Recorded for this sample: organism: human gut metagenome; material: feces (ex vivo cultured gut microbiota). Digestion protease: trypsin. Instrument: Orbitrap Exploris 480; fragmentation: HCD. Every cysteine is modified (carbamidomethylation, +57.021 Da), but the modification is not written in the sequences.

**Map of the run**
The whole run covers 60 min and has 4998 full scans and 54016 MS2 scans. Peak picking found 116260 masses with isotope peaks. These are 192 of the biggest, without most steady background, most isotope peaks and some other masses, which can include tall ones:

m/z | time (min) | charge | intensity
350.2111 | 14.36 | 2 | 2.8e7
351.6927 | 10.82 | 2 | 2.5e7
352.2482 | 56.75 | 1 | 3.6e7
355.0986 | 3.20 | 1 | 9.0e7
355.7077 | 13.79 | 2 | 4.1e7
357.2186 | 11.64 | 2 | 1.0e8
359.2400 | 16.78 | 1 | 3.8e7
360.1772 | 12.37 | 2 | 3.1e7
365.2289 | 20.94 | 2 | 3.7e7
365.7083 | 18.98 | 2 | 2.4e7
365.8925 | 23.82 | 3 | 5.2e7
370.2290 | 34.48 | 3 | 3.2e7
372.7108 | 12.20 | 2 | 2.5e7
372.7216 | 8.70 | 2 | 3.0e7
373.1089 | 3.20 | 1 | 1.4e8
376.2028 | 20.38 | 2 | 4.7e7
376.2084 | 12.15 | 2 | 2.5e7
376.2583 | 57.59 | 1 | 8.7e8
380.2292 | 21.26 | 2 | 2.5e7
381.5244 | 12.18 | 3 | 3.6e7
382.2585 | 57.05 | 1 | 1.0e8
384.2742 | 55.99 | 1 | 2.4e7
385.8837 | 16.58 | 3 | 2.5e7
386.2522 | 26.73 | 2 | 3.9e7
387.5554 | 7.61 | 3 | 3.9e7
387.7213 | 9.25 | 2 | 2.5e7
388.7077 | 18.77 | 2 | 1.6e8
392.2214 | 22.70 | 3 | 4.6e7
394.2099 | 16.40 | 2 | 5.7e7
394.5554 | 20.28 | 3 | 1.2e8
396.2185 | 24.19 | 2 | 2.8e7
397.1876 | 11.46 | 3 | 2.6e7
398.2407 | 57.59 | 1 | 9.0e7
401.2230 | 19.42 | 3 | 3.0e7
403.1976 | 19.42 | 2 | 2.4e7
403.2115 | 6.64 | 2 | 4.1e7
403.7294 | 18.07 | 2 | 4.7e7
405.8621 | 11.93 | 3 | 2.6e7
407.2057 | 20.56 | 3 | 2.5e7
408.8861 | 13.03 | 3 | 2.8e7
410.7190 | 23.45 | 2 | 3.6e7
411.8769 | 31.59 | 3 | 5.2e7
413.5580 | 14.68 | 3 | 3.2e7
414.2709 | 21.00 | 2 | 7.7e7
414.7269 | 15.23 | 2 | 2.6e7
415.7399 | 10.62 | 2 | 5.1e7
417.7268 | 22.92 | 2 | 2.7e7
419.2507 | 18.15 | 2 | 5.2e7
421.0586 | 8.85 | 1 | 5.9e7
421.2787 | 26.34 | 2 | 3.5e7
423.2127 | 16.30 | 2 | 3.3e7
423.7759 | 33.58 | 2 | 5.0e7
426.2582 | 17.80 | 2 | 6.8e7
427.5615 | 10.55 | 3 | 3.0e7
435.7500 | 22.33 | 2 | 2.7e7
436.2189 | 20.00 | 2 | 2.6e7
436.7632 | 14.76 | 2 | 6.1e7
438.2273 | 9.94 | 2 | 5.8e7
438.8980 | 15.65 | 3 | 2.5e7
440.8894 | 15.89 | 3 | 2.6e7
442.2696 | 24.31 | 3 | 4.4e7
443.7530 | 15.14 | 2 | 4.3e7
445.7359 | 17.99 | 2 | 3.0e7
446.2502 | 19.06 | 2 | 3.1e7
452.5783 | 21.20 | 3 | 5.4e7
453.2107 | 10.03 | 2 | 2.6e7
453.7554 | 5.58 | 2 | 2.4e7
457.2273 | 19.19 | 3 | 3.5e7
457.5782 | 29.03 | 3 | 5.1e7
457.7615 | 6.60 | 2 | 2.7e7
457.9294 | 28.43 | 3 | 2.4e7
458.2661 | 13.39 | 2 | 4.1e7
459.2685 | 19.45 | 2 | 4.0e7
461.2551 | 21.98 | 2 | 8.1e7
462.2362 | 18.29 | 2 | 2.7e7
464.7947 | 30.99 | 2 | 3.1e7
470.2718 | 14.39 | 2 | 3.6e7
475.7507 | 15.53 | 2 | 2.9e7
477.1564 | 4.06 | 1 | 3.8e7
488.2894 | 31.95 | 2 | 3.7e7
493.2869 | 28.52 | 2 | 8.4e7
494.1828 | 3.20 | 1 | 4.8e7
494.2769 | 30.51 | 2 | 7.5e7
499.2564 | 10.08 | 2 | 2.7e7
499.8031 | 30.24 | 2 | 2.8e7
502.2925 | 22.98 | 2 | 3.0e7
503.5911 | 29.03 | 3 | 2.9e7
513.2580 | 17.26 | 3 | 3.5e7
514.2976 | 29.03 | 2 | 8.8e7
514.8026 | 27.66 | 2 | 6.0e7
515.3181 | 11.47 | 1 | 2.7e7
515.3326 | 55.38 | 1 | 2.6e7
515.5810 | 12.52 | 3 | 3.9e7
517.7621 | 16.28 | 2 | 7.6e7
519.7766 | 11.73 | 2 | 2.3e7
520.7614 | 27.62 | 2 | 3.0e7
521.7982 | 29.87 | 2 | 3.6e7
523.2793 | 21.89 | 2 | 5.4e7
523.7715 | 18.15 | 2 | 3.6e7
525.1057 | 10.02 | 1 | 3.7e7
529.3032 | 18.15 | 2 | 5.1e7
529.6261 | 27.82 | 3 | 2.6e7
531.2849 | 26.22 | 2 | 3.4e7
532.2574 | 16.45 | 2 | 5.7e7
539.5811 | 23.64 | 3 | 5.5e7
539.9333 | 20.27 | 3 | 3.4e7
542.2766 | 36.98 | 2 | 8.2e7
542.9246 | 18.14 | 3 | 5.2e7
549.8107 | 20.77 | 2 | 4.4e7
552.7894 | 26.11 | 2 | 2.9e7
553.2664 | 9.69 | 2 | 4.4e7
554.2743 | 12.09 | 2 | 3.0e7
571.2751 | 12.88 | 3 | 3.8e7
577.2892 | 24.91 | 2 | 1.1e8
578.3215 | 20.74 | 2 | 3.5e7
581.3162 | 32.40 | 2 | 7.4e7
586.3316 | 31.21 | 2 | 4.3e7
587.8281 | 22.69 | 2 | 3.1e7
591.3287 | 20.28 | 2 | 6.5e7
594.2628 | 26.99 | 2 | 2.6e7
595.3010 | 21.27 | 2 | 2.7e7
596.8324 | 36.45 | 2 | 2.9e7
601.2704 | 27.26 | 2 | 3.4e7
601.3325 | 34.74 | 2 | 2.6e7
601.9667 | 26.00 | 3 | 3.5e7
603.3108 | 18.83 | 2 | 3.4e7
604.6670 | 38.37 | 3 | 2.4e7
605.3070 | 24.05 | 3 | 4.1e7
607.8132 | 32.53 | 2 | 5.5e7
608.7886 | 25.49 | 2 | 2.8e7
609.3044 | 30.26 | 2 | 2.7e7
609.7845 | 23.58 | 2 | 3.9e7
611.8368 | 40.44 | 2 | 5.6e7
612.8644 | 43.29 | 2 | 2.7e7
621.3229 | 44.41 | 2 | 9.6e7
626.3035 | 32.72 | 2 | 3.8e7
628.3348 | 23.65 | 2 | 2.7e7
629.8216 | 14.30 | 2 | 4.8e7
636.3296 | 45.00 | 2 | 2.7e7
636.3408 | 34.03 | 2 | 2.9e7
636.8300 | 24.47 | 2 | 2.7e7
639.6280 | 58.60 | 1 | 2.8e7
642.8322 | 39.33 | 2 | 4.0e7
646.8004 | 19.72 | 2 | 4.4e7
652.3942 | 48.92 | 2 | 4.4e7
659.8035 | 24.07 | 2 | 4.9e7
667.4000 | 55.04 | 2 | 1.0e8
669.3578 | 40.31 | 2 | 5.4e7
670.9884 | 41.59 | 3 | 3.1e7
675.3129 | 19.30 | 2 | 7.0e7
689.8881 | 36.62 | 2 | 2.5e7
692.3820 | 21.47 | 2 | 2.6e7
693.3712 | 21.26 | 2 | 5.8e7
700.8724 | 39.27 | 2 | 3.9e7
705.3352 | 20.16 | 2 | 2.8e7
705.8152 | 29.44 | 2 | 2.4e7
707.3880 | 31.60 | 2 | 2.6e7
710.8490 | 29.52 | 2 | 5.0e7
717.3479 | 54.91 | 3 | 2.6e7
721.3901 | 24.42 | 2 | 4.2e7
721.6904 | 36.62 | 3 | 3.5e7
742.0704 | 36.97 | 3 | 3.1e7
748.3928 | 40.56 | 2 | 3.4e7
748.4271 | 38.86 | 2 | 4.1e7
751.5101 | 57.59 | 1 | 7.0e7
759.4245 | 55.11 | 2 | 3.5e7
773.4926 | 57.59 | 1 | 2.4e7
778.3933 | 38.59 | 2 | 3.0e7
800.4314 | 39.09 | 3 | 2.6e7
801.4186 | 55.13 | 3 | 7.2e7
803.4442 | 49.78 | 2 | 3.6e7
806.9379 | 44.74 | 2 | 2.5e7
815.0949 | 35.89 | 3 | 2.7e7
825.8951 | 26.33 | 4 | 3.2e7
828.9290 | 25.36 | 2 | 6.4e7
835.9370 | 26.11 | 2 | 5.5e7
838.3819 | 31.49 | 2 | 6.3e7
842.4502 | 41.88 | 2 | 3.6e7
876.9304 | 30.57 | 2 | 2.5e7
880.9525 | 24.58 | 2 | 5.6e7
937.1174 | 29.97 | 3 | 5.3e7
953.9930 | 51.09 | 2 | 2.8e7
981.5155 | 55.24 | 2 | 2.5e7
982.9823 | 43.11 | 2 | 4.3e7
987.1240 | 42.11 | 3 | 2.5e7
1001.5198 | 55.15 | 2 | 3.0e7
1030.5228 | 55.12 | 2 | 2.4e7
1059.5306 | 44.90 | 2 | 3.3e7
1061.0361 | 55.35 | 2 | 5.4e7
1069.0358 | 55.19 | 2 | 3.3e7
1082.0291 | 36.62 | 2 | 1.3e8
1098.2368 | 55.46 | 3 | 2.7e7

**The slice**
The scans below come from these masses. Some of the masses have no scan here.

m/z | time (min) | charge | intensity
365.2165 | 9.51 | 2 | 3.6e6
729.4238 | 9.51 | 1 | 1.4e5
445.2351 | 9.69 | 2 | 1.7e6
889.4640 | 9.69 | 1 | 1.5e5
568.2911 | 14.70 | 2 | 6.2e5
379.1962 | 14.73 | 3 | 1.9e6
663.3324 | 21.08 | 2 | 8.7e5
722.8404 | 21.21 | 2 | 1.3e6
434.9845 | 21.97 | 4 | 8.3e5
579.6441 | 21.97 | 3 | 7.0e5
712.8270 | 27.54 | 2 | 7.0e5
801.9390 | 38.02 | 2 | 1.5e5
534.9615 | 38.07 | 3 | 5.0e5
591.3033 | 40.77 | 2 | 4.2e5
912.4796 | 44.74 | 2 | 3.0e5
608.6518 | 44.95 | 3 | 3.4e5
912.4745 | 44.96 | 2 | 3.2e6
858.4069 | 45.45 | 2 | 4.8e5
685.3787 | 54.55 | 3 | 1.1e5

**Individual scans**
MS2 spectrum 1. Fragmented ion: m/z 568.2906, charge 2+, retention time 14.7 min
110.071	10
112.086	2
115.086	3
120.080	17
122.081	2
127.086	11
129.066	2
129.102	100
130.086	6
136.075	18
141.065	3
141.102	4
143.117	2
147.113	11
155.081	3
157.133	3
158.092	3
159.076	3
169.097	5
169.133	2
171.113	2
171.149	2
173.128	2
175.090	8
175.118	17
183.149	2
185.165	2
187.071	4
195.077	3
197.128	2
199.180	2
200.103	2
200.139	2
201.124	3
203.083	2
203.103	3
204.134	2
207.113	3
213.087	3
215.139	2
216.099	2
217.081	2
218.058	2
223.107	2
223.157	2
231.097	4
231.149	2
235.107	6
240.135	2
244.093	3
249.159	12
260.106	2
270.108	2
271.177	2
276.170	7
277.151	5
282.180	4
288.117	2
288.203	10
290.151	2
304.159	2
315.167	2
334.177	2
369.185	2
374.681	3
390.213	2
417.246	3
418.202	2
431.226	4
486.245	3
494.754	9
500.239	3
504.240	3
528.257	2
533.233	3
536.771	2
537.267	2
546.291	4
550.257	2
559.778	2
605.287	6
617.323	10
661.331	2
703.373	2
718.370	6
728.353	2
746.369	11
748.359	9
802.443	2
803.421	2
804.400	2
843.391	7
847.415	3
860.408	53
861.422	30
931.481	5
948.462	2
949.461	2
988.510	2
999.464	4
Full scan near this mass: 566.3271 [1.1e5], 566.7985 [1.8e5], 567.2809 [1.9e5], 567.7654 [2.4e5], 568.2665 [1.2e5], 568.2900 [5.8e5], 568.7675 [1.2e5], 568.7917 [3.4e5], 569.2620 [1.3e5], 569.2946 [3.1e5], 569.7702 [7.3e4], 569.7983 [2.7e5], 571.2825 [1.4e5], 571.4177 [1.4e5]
Sequence: FKNEAEEIR
P(correct): 99%
Other candidates: -
Ions assigned: 112.09 [immonium R-NH3] | 120.08 [immonium F] | 158.09 [y1-NH3] | 175.12 [y1] | 271.18 [y2-NH3] | 276.17 [b2] | 288.20 [y2] | 390.21 [b3] | 417.25 [y3] | 486.25 [y8-NH3 2+] | 494.75 [y8 2+] | 546.29 [y4] | 559.78 [precursor-NH3 2+] | 617.32 [y5] | 728.35 [y6-H2O] | 746.37 [y6] | 843.39 [y7-NH3] | 860.41 [y7] | 988.51 [y8]
Likely interfering peptide: GETELTAEER [z=2] - 187.07 [b2] | 288.12 [b3] | 304.16 [y2] | 504.24 [y4] | 605.29 [y5] | 718.37 [y6] | 847.42 [y7] | 948.46 [y8]

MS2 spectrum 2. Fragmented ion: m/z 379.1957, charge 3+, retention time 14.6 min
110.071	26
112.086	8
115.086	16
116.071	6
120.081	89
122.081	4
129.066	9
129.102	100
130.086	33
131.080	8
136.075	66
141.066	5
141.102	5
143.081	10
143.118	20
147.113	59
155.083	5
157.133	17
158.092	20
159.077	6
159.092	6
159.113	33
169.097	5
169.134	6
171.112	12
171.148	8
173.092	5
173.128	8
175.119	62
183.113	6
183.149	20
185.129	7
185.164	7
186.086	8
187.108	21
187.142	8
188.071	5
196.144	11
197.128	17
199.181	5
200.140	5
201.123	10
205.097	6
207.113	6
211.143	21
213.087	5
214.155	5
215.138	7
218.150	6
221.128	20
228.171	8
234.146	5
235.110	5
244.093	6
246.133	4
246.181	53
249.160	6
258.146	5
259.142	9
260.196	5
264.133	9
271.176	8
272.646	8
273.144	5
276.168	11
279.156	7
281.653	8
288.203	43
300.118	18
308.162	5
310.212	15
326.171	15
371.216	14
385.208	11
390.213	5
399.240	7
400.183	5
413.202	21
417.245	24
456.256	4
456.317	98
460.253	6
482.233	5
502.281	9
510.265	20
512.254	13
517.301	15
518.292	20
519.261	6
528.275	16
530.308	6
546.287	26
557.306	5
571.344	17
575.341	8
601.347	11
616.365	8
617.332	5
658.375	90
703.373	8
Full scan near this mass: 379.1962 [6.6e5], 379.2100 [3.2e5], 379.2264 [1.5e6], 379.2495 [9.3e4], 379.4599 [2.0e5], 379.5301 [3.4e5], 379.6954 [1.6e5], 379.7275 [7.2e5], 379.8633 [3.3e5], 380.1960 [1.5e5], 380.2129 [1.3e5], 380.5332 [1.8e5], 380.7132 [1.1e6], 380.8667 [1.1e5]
Same neutral mass as scan 1, in a different charge state and at about the same time. Recurring here: scan 1's b2, b3, y1, y2, y3 and y4.
Sequence: FKNEAEEIR
P(correct): 99%
Other candidates: -
Ions assigned: 112.09 [immonium R-NH3] | 120.08 [immonium F] | 158.09 [y1-NH3] | 175.12 [y1] | 259.14 [b2-NH3] | 271.18 [y2-NH3] | 276.17 [b2] | 288.20 [y2] | 390.21 [b3] | 399.24 [y3-H2O] | 417.25 [y3] | 519.26 [b4] | 528.28 [y4-H2O] | 546.29 [y4]

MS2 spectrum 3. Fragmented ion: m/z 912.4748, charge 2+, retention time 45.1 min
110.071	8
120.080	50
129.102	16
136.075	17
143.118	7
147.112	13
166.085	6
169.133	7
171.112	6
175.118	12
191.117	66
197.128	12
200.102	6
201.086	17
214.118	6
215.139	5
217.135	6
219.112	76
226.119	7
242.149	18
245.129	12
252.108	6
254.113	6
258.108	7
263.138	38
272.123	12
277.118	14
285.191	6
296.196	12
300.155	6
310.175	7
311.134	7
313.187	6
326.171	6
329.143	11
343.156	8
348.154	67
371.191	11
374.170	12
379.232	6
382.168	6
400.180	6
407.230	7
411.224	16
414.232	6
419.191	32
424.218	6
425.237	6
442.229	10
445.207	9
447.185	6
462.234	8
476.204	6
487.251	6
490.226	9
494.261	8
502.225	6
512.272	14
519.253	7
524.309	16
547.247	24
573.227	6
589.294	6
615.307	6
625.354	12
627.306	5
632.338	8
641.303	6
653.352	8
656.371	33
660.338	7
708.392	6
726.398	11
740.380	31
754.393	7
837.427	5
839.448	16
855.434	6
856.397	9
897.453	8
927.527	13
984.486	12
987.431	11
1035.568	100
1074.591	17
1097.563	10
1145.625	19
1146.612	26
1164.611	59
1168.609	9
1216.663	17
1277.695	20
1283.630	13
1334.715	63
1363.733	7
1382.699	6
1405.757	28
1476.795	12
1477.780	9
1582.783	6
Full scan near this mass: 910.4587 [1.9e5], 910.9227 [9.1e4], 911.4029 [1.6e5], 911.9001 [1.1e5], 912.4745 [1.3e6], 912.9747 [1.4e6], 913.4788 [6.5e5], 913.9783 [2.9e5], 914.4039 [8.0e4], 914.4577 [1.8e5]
Sequence: AFEAAGIEPVVSEITYK
P(correct): 99%
Other candidates: -
Ions assigned: 120.08 [immonium F] | 129.10 [y1-H2O] | 136.08 [immonium Y] | 143.12 [internal GI-CO] | 147.11 [y1] | 169.13 [internal PV-CO] | 171.11 [internal GI] | 191.12 [a2] | 197.13 [internal PV] | 200.10 [internal AAG] | 201.09 [internal EA] | 215.14 [internal IT] | 219.11 [b2] | 242.15 [internal AGI] | 254.11 [internal EAA-H2O] | 272.12 [internal EAA] | 277.12 [internal FE] | 296.20 [internal PVV] | 300.16 [internal GIE] | 310.18 [y2] | 313.19 [internal AAGI] | 326.17 [internal EPV] | 329.14 [internal EAAG] | 348.15 [b3] | 371.19 [internal AGIE] | 411.22 [y3] | 419.19 [b4] | 425.24 [internal EPVV] | 462.23 [a5] | 490.23 [b5] | 512.27 [internal PVVSE] | 519.25 [a6] | 524.31 [y4] | 547.25 [b6] | 625.35 [internal PVVSEI] | 632.34 [a7] | 653.35 [y5] | 660.34 [b7] | 740.38 [y6] | 839.45 [y7] | 1035.57 [y9] | 1164.61 [y10] | 1277.70 [y11] | 1334.72 [y12] | 1405.76 [y13] | 1476.80 [y14]

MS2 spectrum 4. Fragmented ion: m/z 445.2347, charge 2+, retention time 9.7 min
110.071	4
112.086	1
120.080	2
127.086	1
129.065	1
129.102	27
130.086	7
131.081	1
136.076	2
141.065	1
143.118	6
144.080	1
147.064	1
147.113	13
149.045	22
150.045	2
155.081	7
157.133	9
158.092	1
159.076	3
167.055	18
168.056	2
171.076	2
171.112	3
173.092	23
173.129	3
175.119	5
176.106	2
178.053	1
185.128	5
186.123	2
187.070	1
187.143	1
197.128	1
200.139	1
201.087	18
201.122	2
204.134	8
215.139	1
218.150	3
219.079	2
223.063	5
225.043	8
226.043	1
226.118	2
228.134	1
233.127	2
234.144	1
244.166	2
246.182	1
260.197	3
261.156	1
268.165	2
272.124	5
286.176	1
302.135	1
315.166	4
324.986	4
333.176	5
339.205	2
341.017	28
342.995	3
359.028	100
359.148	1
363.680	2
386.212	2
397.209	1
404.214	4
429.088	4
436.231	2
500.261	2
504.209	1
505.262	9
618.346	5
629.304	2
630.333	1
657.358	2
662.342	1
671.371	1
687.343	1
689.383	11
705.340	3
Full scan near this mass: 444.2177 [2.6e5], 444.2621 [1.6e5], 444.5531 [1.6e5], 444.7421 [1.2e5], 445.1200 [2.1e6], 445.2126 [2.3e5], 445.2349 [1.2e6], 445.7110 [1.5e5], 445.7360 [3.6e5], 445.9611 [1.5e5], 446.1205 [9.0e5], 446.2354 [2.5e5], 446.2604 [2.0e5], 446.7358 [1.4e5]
Sequence: AEALTAEGK
P(correct): 99%
Other candidates: -
Ions assigned: 129.10 [y1-H2O] | 130.09 [y1-NH3] | 147.11 [y1] | 173.09 [a2] | 186.12 [y2-H2O] | 201.09 [b2] | 204.13 [y2] | 268.17 [internal ALT-H2O] | 272.12 [b3] | 286.18 [internal ALT] | 302.14 [internal TAE] | 315.17 [y3-H2O] | 333.18 [y3] | 404.21 [y4] | 436.23 [precursor-H2O 2+] | 505.26 [y5] | 618.35 [y6] | 671.37 [y7-H2O] | 689.38 [y7]

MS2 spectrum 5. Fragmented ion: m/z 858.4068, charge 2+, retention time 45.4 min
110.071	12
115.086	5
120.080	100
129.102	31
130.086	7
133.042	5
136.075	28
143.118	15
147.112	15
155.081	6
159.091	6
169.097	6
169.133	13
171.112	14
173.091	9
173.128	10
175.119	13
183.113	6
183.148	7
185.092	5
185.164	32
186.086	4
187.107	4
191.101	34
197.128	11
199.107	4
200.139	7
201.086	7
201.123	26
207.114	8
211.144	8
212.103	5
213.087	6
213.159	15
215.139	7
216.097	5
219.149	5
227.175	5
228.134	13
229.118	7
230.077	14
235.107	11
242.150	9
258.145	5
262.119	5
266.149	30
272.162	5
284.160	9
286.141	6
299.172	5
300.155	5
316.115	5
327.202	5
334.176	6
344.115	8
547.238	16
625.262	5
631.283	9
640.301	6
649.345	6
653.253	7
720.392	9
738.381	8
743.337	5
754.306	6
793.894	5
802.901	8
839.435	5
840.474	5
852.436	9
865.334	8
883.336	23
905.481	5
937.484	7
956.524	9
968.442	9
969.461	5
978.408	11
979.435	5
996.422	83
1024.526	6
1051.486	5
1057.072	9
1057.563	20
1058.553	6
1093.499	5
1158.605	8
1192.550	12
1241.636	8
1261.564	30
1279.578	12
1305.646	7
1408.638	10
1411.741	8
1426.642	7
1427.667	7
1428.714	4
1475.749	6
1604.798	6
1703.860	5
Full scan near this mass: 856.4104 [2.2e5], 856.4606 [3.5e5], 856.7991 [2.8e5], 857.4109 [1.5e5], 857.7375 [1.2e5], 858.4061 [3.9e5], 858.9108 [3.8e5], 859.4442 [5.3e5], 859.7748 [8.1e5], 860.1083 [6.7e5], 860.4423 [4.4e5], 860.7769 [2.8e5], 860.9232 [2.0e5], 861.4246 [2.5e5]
Sequence: DGDDLHTELPVSFVTA
P(correct): 99%
Other candidates: -
Ions assigned: 110.07 [immonium H] | 120.08 [immonium F] | 173.09 [y2-H2O] | 191.10 [y2] | 266.15 [internal PVS-H2O] | 272.16 [y3-H2O] | 284.16 [internal PVS] | 334.18 [internal VSF] | 547.24 [b10 2+] | 631.28 [b12-H2O 2+] | 640.30 [b12 2+] | 653.25 [b6] | 720.39 [y7] | 754.31 [b7] | 865.33 [b8-H2O] | 883.34 [b8] | 978.41 [b9-H2O] | 996.42 [b9] | 1093.50 [b10] | 1192.55 [b11] | 1261.56 [b12-H2O] | 1279.58 [b12] | 1408.64 [b13-H2O] | 1426.64 [b13] | 1428.71 [y13]

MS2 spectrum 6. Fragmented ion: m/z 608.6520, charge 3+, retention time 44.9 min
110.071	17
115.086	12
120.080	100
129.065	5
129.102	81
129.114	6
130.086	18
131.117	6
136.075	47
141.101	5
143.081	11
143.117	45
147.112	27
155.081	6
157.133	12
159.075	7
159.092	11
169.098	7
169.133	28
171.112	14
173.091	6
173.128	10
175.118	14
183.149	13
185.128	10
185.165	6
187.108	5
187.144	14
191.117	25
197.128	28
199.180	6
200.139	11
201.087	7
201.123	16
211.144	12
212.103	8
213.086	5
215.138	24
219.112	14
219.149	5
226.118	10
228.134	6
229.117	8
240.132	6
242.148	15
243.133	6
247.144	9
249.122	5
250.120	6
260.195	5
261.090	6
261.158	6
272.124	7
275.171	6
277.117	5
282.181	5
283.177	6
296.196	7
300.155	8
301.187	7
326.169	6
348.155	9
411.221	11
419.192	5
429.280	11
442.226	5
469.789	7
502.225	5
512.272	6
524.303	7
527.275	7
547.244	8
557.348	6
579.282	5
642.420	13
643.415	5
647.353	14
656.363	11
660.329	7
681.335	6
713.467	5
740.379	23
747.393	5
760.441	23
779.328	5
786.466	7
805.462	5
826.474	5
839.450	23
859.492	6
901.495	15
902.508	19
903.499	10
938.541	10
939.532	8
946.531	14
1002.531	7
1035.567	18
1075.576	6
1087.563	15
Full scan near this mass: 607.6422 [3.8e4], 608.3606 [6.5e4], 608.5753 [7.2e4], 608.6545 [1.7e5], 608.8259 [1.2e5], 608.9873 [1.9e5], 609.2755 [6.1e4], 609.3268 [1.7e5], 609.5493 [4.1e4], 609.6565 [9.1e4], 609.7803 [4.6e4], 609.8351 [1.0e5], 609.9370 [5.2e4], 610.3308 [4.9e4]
The same neutral mass as scan 3, in a different charge state and at about the same time. The peaks in common include that scan's b6, b7, y1, y3, y4, y6, y7 and y9.
Sequence: AFEAAGIEPVVSEITYK
P(correct): 99%
Other candidates: -
Ions assigned: 120.08 [immonium F] | 129.10 [y1-H2O] | 130.09 [y1-NH3] | 136.08 [immonium Y] | 147.11 [y1] | 191.12 [a2] | 219.11 [b2] | 242.15 [internal AGI] | 272.12 [internal EAA] | 296.20 [internal PVV] | 300.16 [internal GIE] | 326.17 [internal EPV] | 348.16 [b3] | 411.22 [y3] | 419.19 [b4] | 512.27 [internal PVVSE] | 524.30 [y4] | 547.24 [b6] | 660.33 [b7] | 740.38 [y6] | 839.45 [y7] | 1035.57 [y9]

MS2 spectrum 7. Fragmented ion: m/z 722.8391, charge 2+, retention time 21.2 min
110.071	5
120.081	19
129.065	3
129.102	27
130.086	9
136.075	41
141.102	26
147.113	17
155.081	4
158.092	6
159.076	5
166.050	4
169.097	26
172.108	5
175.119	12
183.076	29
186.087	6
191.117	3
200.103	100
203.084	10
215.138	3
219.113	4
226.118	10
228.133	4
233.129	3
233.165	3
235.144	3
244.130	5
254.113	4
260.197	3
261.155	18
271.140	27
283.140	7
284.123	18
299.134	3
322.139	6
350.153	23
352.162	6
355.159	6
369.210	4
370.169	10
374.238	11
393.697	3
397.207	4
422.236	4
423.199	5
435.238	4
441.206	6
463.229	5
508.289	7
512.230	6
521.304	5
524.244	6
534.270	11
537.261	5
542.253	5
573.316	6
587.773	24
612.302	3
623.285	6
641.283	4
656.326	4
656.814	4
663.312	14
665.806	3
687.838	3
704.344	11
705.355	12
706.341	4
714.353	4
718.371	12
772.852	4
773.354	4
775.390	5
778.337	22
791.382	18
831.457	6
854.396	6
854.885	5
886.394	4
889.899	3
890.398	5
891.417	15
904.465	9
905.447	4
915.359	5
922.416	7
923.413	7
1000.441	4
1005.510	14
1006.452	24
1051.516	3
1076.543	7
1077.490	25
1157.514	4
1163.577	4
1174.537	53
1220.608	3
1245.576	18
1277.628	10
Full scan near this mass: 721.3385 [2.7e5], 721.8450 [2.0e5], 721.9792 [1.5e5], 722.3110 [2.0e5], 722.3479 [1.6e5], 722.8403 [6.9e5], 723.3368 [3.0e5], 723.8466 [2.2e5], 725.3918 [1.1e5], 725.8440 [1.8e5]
Sequence: AQAPADIDECNLK
P(correct): 99%
Other candidates: -
Ions assigned: 129.10 [y1-H2O] | 130.09 [y1-NH3] | 141.10 [internal AP-CO] | 147.11 [y1] | 169.10 [internal AP] | 172.11 [a2] | 183.08 [b2-NH3] | 200.10 [b2] | 228.13 [internal NL] | 254.11 [b3-NH3] | 260.20 [y2] | 271.14 [b3] | 284.12 [internal PAD] | 355.16 [internal APAD] | 374.24 [y3] | 397.21 [internal PADI] | 534.27 [y4] | 587.77 [y10 2+] | 623.29 [y11 2+] | 663.31 [y5] | 778.34 [y6] | 891.42 [y7] | 1006.45 [y8] | 1077.49 [y9] | 1157.51 [y10-NH3] | 1174.54 [y10] | 1245.58 [y11]

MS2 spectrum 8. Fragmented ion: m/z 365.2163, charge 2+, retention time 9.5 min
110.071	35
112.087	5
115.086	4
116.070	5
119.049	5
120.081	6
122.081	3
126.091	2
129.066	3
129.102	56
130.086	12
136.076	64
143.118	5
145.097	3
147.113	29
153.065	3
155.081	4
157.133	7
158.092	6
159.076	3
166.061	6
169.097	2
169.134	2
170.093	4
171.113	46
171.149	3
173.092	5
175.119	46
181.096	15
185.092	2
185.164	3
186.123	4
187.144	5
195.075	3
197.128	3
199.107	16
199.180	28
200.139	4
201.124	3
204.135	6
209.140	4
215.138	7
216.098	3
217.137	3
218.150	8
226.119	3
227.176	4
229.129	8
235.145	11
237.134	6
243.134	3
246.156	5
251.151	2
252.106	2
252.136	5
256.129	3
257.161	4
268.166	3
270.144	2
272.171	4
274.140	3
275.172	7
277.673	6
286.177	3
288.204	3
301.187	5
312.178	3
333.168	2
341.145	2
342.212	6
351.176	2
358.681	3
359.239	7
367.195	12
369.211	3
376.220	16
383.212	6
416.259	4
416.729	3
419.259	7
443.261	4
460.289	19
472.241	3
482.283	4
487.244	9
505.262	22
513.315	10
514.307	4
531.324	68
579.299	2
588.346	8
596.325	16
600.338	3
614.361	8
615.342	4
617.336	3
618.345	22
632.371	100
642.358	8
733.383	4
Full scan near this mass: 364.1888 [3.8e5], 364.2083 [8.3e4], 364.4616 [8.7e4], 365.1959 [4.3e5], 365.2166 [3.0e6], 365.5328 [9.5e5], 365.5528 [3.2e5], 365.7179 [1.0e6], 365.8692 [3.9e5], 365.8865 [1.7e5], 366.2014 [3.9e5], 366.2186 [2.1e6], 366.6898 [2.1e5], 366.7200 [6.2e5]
Sequence: PTATLAR
P(correct): 99%
Other candidates: -
Ions assigned: 112.09 [immonium R-NH3] | 158.09 [y1-NH3] | 171.11 [a2] | 175.12 [y1] | 181.10 [b2-H2O] | 199.11 [b2] | 229.13 [y2-NH3] | 246.16 [y2] | 252.14 [b3-H2O] | 256.13 [internal TAT-H2O] | 257.16 [y5-H2O 2+] | 268.17 [internal ATL-H2O] | 270.14 [b3] | 274.14 [internal TAT] | 286.18 [internal ATL] | 342.21 [y3-NH3] | 359.24 [y3] | 443.26 [y4-NH3] | 460.29 [y4] | 513.32 [y5-H2O] | 531.32 [y5] | 614.36 [y6-H2O] | 615.34 [y6-NH3] | 632.37 [y6]

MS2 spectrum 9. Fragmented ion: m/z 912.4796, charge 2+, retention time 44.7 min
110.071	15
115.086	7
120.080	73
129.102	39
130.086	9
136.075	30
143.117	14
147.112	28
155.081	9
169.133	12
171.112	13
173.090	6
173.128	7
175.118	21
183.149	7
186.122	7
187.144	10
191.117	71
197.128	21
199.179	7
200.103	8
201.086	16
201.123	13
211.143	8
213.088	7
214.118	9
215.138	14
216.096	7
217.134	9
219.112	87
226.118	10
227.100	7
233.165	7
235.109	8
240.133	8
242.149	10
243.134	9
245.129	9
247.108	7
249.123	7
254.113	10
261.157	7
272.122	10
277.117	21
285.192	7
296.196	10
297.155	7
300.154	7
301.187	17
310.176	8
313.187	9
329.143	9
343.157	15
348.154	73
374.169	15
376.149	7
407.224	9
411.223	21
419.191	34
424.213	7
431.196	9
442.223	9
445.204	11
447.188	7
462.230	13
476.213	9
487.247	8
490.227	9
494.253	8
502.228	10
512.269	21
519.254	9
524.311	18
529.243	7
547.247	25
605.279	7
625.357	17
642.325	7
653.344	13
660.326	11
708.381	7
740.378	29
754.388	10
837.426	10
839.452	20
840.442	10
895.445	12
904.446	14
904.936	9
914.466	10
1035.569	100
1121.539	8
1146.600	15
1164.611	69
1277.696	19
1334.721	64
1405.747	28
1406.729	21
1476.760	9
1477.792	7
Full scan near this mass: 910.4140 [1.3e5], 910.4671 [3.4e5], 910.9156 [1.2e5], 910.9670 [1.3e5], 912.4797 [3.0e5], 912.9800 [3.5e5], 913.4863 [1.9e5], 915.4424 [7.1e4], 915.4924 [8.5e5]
Same precursor as scan 3 and at about the same time. Shared peaks include scan 3's y5, y6, y7, y9, y10, y11, y12 and y13.
Sequence: AFEAAGIEPVVSEITYK
P(correct): 99%
Other candidates: -
Ions assigned: 120.08 [immonium F] | 129.10 [y1-H2O] | 130.09 [y1-NH3] | 136.08 [immonium Y] | 143.12 [internal GI-CO] | 147.11 [y1] | 169.13 [internal PV-CO] | 171.11 [internal GI] | 173.09 [internal EA-CO] | 187.14 [internal IT-CO] | 191.12 [a2] | 197.13 [internal PV] | 200.10 [internal AAG] | 201.09 [internal EA] | 215.14 [internal IT] | 219.11 [b2] | 227.10 [internal EP] | 242.15 [internal AGI] | 243.13 [internal IE] | 249.12 [internal FE-CO] | 254.11 [internal EAA-H2O] | 272.12 [internal EAA] | 277.12 [internal FE] | 296.20 [internal PVV] | 300.15 [internal GIE] | 310.18 [y2] | 313.19 [internal AAGI] | 329.14 [internal EAAG] | 348.15 [b3] | 411.22 [y3] | 419.19 [b4] | 462.23 [a5] | 490.23 [b5] | 512.27 [internal PVVSE] | 519.25 [a6] | 524.31 [y4] | 529.24 [b6-H2O] | 547.25 [b6] | 625.36 [internal PVVSEI] | 642.33 [b7-H2O] | 653.34 [y5] | 660.33 [b7] | 740.38 [y6] | 839.45 [y7] | 1035.57 [y9] | 1146.60 [y10-H2O] | 1164.61 [y10] | 1277.70 [y11] | 1334.72 [y12] | 1405.75 [y13]

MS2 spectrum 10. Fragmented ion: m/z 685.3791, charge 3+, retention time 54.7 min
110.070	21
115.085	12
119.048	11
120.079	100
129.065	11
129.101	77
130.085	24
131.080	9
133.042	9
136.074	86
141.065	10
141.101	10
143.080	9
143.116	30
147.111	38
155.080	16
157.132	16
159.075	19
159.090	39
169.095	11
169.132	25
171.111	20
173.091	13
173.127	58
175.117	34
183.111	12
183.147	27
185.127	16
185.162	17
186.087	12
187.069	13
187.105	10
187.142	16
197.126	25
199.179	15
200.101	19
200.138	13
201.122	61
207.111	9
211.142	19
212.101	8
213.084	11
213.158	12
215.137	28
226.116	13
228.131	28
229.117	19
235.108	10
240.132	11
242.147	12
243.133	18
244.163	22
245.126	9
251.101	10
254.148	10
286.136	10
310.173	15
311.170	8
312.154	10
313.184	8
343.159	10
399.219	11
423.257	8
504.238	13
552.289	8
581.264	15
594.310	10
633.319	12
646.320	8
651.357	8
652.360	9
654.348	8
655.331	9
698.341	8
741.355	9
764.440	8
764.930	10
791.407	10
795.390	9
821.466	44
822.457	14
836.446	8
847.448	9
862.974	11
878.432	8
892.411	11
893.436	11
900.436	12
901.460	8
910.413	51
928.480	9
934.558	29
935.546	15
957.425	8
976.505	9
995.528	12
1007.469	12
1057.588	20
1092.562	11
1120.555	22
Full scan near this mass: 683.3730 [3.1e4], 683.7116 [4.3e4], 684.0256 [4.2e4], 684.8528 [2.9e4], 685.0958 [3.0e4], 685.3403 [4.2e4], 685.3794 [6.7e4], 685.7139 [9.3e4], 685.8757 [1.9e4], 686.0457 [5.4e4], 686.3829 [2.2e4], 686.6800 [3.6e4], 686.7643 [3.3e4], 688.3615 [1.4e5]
Sequence: SLEPRPDDPILGLVELYK
P(correct): 99%
Other candidates: -
Ions assigned: 129.10 [y1-H2O] | 130.09 [y1-NH3] | 136.07 [immonium Y] | 147.11 [y1] | 173.13 [a2] | 183.11 [b2-H2O] | 201.12 [b2] | 310.17 [y2] | 312.15 [b3-H2O] | 399.22 [internal GLVE] | 423.26 [y3] | 504.24 [b9 2+] | 581.26 [internal PRPDD] | 651.36 [y5] | 764.44 [y6] | 795.39 [b7] | 821.47 [y7] | 862.97 [y15 2+] | 892.41 [b8-H2O] | 910.41 [b8] | 934.56 [y8] | 1007.47 [b9] | 1092.56 [a10] | 1120.56 [b10]

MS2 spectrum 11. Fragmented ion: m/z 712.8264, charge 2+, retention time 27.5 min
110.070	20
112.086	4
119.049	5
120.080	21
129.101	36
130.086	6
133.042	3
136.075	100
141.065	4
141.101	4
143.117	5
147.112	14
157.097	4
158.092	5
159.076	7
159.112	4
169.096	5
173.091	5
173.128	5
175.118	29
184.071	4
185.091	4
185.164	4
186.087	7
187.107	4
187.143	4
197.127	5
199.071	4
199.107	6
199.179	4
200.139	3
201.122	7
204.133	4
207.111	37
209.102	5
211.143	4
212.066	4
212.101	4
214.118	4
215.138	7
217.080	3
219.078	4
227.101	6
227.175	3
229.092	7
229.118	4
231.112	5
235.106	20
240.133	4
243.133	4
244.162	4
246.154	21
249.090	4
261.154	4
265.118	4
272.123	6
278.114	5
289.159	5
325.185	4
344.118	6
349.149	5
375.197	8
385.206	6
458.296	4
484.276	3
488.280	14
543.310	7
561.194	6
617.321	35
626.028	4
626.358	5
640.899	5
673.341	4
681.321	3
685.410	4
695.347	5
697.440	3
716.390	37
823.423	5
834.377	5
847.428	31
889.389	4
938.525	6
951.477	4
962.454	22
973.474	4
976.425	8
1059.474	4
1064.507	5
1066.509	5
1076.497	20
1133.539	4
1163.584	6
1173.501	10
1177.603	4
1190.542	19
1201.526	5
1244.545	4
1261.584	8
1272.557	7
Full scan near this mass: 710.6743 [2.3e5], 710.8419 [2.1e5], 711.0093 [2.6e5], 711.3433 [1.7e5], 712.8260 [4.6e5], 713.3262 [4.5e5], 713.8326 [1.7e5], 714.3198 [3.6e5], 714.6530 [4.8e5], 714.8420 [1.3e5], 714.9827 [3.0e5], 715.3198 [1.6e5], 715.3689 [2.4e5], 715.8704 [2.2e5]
Sequence: YANNDMVELEAR
P(correct): 99%
Other candidates: -
Ions assigned: 112.09 [immonium R-NH3] | 136.08 [immonium Y] | 158.09 [y1-NH3] | 175.12 [y1] | 186.09 [internal AN] | 201.12 [internal VE-CO] | 207.11 [a2] | 215.14 [internal EL-CO] | 229.09 [internal NN] | 229.12 [internal VE] | 235.11 [b2] | 243.13 [internal EL] | 246.15 [y2] | 344.12 [internal NND] | 349.15 [b3] | 375.20 [y3] | 488.28 [y4] | 561.19 [b5-NH3] | 617.32 [y5] | 716.39 [y6] | 847.43 [y7] | 962.45 [y8] | 1059.47 [y9-NH3] | 1076.50 [y9] | 1190.54 [y10] | 1244.55 [y11-NH3] | 1261.58 [y11]

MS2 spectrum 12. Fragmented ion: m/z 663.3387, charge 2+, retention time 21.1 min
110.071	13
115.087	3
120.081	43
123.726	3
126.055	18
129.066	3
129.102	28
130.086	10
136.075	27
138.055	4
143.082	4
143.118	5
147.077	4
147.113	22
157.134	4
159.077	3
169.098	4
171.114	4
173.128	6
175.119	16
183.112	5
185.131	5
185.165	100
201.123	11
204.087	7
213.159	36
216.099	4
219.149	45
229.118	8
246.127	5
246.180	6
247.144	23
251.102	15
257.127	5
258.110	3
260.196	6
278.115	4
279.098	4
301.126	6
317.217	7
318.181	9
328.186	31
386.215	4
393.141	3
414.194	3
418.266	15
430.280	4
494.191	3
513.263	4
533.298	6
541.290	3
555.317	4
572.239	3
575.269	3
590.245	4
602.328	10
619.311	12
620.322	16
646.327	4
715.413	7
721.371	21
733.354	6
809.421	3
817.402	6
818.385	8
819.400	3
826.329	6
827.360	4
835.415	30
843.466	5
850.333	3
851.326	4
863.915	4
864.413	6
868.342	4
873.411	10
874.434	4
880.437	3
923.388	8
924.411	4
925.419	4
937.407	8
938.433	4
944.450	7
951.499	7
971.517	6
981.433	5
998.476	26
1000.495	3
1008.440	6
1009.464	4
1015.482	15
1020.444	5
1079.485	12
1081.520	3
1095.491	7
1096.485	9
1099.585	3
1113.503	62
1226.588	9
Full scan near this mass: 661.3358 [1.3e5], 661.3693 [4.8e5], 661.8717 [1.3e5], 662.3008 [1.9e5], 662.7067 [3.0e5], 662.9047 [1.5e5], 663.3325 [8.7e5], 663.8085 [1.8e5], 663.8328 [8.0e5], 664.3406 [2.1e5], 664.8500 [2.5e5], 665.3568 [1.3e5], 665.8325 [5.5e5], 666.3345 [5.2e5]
Sequence: VLDYNTSDTAVK
P(correct): 90%
Other candidates: -
Ions assigned: 129.10 [y1-H2O] | 130.09 [y1-NH3] | 136.08 [immonium Y] | 143.12 [internal AV-CO] | 147.11 [y1] | 171.11 [internal AV] | 185.17 [a2] | 201.12 [internal LD-CO] | 213.16 [b2] | 216.10 [internal NT] | 229.12 [internal LD] | 246.18 [y2] | 251.10 [internal DY-CO] | 278.12 [internal YN] | 279.10 [internal DY] | 317.22 [y3] | 328.19 [b3] | 393.14 [internal DYN] | 418.27 [y4] | 494.19 [internal DYNT] | 620.32 [y6] | 721.37 [y7] | 817.40 [y8-H2O] | 818.39 [y8-NH3] | 835.42 [y8] | 998.48 [y9] | 1095.49 [y10-H2O] | 1096.49 [y10-NH3] | 1113.50 [y10] | 1226.59 [y11]

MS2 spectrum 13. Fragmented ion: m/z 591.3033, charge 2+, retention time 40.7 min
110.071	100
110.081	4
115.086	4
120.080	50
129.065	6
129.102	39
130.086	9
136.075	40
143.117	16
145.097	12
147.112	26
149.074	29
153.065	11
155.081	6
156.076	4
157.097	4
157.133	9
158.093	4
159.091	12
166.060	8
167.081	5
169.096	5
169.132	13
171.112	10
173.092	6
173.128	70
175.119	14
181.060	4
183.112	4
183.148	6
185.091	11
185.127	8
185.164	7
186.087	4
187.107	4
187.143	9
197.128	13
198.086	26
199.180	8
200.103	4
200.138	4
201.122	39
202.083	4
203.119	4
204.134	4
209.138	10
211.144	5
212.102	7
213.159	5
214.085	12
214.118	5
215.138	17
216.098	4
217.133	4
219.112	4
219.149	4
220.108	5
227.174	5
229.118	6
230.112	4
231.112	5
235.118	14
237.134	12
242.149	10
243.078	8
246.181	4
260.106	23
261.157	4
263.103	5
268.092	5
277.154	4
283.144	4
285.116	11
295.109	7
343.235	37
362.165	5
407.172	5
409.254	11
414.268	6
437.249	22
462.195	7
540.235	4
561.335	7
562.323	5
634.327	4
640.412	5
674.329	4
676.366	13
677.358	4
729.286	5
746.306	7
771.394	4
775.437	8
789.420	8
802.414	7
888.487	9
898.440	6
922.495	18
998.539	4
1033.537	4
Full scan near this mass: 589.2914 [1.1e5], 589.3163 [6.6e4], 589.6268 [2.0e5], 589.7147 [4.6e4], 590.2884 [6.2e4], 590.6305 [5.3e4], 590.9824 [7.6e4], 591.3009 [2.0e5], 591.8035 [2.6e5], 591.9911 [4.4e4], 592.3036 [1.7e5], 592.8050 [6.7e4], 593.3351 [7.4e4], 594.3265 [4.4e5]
Sequence: MQFVDFAPVK
P(correct): 99%
Other candidates: -
Ions assigned: 120.08 [immonium F] | 129.10 [y1-H2O] | 130.09 [y1-NH3] | 147.11 [y1] | 243.08 [b2-NH3] | 246.18 [y2] | 260.11 [b2] | 343.24 [y3] | 407.17 [b3] | 414.27 [y4] | 561.34 [y5] | 676.37 [y6] | 775.44 [y7] | 922.50 [y8] | 1033.54 [y9-NH3]

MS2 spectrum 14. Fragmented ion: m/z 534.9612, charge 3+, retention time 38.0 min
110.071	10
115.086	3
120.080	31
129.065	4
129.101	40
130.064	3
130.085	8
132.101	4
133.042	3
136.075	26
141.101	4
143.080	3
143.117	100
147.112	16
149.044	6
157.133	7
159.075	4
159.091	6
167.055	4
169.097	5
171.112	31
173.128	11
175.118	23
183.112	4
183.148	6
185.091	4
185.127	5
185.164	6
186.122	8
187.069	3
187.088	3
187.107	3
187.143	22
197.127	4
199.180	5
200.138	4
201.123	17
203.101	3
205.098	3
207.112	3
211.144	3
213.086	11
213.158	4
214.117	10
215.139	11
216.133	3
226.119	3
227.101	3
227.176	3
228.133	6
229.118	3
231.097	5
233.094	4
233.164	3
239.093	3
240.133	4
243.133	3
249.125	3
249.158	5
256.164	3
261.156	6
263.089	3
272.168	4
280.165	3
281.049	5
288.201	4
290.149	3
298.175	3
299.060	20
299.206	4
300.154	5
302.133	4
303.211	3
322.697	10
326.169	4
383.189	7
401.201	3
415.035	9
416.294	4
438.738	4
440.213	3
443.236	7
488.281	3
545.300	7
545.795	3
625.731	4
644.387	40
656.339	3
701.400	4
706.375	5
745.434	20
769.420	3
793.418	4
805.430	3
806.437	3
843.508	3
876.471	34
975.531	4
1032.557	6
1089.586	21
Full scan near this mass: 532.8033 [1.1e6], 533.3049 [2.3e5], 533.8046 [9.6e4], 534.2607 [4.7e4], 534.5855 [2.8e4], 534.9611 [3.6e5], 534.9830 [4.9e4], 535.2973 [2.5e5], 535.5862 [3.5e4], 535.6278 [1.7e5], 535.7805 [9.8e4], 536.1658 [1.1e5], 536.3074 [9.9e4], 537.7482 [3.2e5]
Sequence: GIETLGGVMTPMIKR
P(correct): 99%
Other candidates: -
Ions assigned: 143.12 [a2] | 171.11 [b2] | 175.12 [y1] | 200.14 [y3-NH3 2+] | 214.12 [internal GGV] | 228.13 [internal LGG] | 300.15 [b3] | 303.21 [y2] | 322.70 [y5 2+] | 383.19 [b4-H2O] | 401.20 [b4] | 416.29 [y3] | 438.74 [y7 2+] | 488.28 [y8 2+] | 545.30 [y10 2+] | 644.39 [y5] | 706.38 [b14-NH3 2+] | 745.43 [y6] | 876.47 [y7] | 975.53 [y8] | 1032.56 [y9] | 1089.59 [y10]

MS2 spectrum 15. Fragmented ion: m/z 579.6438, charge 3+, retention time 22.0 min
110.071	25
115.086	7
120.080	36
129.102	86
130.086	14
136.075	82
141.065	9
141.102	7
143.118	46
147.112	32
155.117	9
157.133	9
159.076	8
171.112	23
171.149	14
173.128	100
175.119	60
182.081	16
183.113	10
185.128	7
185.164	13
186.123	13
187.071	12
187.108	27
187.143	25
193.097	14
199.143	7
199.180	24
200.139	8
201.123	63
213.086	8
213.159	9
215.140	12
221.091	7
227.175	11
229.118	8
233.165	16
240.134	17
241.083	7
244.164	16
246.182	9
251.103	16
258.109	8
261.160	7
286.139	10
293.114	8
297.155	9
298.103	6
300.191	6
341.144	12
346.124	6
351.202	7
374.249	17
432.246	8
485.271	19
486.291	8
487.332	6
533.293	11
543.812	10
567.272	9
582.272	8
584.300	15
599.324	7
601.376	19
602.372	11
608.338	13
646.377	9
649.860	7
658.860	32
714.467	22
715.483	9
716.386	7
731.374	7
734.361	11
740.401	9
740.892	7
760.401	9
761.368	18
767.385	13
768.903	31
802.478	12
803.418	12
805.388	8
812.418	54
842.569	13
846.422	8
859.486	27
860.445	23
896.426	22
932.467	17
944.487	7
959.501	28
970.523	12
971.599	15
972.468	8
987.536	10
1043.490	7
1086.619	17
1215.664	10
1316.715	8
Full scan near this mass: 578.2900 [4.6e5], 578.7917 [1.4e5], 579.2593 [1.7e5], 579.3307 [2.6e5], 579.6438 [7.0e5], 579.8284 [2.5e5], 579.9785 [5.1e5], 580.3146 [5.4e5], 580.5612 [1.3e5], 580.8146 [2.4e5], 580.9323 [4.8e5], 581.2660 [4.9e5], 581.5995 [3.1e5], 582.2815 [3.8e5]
Sequence: LSGYTEDEKLNIAKR
P(correct): 99%
Other candidates: -
Ions assigned: 136.08 [immonium Y] | 173.13 [a2] | 175.12 [y1] | 183.11 [b2-H2O] | 201.12 [b2] | 240.13 [b3-H2O] | 346.12 [internal TED] | 374.25 [y3] | 485.27 [internal EKLN] | 487.33 [y4] | 543.81 [y9 2+] | 599.32 [y10-H2O 2+] | 601.38 [y5] | 608.34 [y10 2+] | 649.86 [y11-H2O 2+] | 658.86 [y11 2+] | 714.47 [y6] | 768.90 [y13 2+] | 803.42 [y14-H2O 2+] | 812.42 [y14 2+] | 971.60 [y8] | 1086.62 [y9] | 1215.66 [y10] | 1316.72 [y11]

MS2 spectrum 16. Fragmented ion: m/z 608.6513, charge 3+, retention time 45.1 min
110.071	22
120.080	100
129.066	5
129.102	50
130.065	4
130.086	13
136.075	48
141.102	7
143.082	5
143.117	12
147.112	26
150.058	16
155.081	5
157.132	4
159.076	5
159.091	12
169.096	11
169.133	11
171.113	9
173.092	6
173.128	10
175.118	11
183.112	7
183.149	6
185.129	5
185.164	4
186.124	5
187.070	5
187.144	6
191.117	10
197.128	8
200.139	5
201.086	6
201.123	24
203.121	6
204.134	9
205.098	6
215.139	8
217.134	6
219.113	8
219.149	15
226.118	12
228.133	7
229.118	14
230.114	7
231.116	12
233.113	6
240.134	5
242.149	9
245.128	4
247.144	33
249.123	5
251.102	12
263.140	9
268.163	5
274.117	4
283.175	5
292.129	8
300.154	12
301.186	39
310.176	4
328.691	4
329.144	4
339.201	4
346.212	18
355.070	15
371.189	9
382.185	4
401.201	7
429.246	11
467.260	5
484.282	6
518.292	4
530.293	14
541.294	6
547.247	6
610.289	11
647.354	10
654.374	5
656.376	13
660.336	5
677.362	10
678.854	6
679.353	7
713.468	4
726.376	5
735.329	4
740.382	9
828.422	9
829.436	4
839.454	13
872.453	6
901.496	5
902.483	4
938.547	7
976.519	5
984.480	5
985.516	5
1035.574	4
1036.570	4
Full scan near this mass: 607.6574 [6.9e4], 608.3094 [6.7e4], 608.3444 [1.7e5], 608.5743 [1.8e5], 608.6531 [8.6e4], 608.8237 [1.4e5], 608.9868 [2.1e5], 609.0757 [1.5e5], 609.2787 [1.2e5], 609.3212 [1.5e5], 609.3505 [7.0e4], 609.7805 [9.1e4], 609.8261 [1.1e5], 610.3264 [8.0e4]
Same precursor as scan 6 and at about the same time. Shared peaks include that scan's b2, b6, b7, y1, y6, y7 and y9.
Sequence: AFEAAGIEPVVSEITYK
P(correct): 99%
Other candidates: -
Ions assigned: 120.08 [immonium F] | 129.10 [y1-H2O] | 130.09 [y1-NH3] | 136.08 [immonium Y] | 147.11 [y1] | 191.12 [a2] | 219.11 [b2] | 242.15 [internal AGI] | 300.15 [internal GIE] | 310.18 [y2] | 329.14 [internal EAAG] | 518.29 [y9 2+] | 547.25 [b6] | 660.34 [b7] | 740.38 [y6] | 839.45 [y7] | 985.52 [b10] | 1035.57 [y9] | 1036.57 [y9 13C]
Likely interfering peptide: KIQNYLSQPFHVAEVFTGAPGK [z=4] - 204.13 [y2] | 301.19 [y3] | 429.25 [y5] | 530.29 [y6] | 647.35 [b5] | 677.36 [y7]

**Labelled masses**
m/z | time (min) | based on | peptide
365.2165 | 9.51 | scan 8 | PTATLAR
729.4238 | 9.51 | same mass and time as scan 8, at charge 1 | PTATLAR
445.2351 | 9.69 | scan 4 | AEALTAEGK
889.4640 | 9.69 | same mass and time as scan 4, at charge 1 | AEALTAEGK
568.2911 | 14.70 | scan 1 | FKNEAEEIR
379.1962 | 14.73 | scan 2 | FKNEAEEIR
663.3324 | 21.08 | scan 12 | VLDYNTSDTAVK
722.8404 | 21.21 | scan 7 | AQAPADIDECNLK
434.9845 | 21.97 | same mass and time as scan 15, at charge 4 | LSGYTEDEKLNIAKR
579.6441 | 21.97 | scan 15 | LSGYTEDEKLNIAKR
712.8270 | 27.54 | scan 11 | YANNDMVELEAR
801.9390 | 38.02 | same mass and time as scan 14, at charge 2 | GIETLGGVMTPMIKR
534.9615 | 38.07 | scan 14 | GIETLGGVMTPMIKR
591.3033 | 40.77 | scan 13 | MQFVDFAPVK
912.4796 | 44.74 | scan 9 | AFEAAGIEPVVSEITYK
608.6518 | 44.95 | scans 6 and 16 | AFEAAGIEPVVSEITYK
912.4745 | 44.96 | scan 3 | AFEAAGIEPVVSEITYK
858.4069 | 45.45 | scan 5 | DGDDLHTELPVSFVTA
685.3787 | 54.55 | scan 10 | SLEPRPDDPILGLVELYK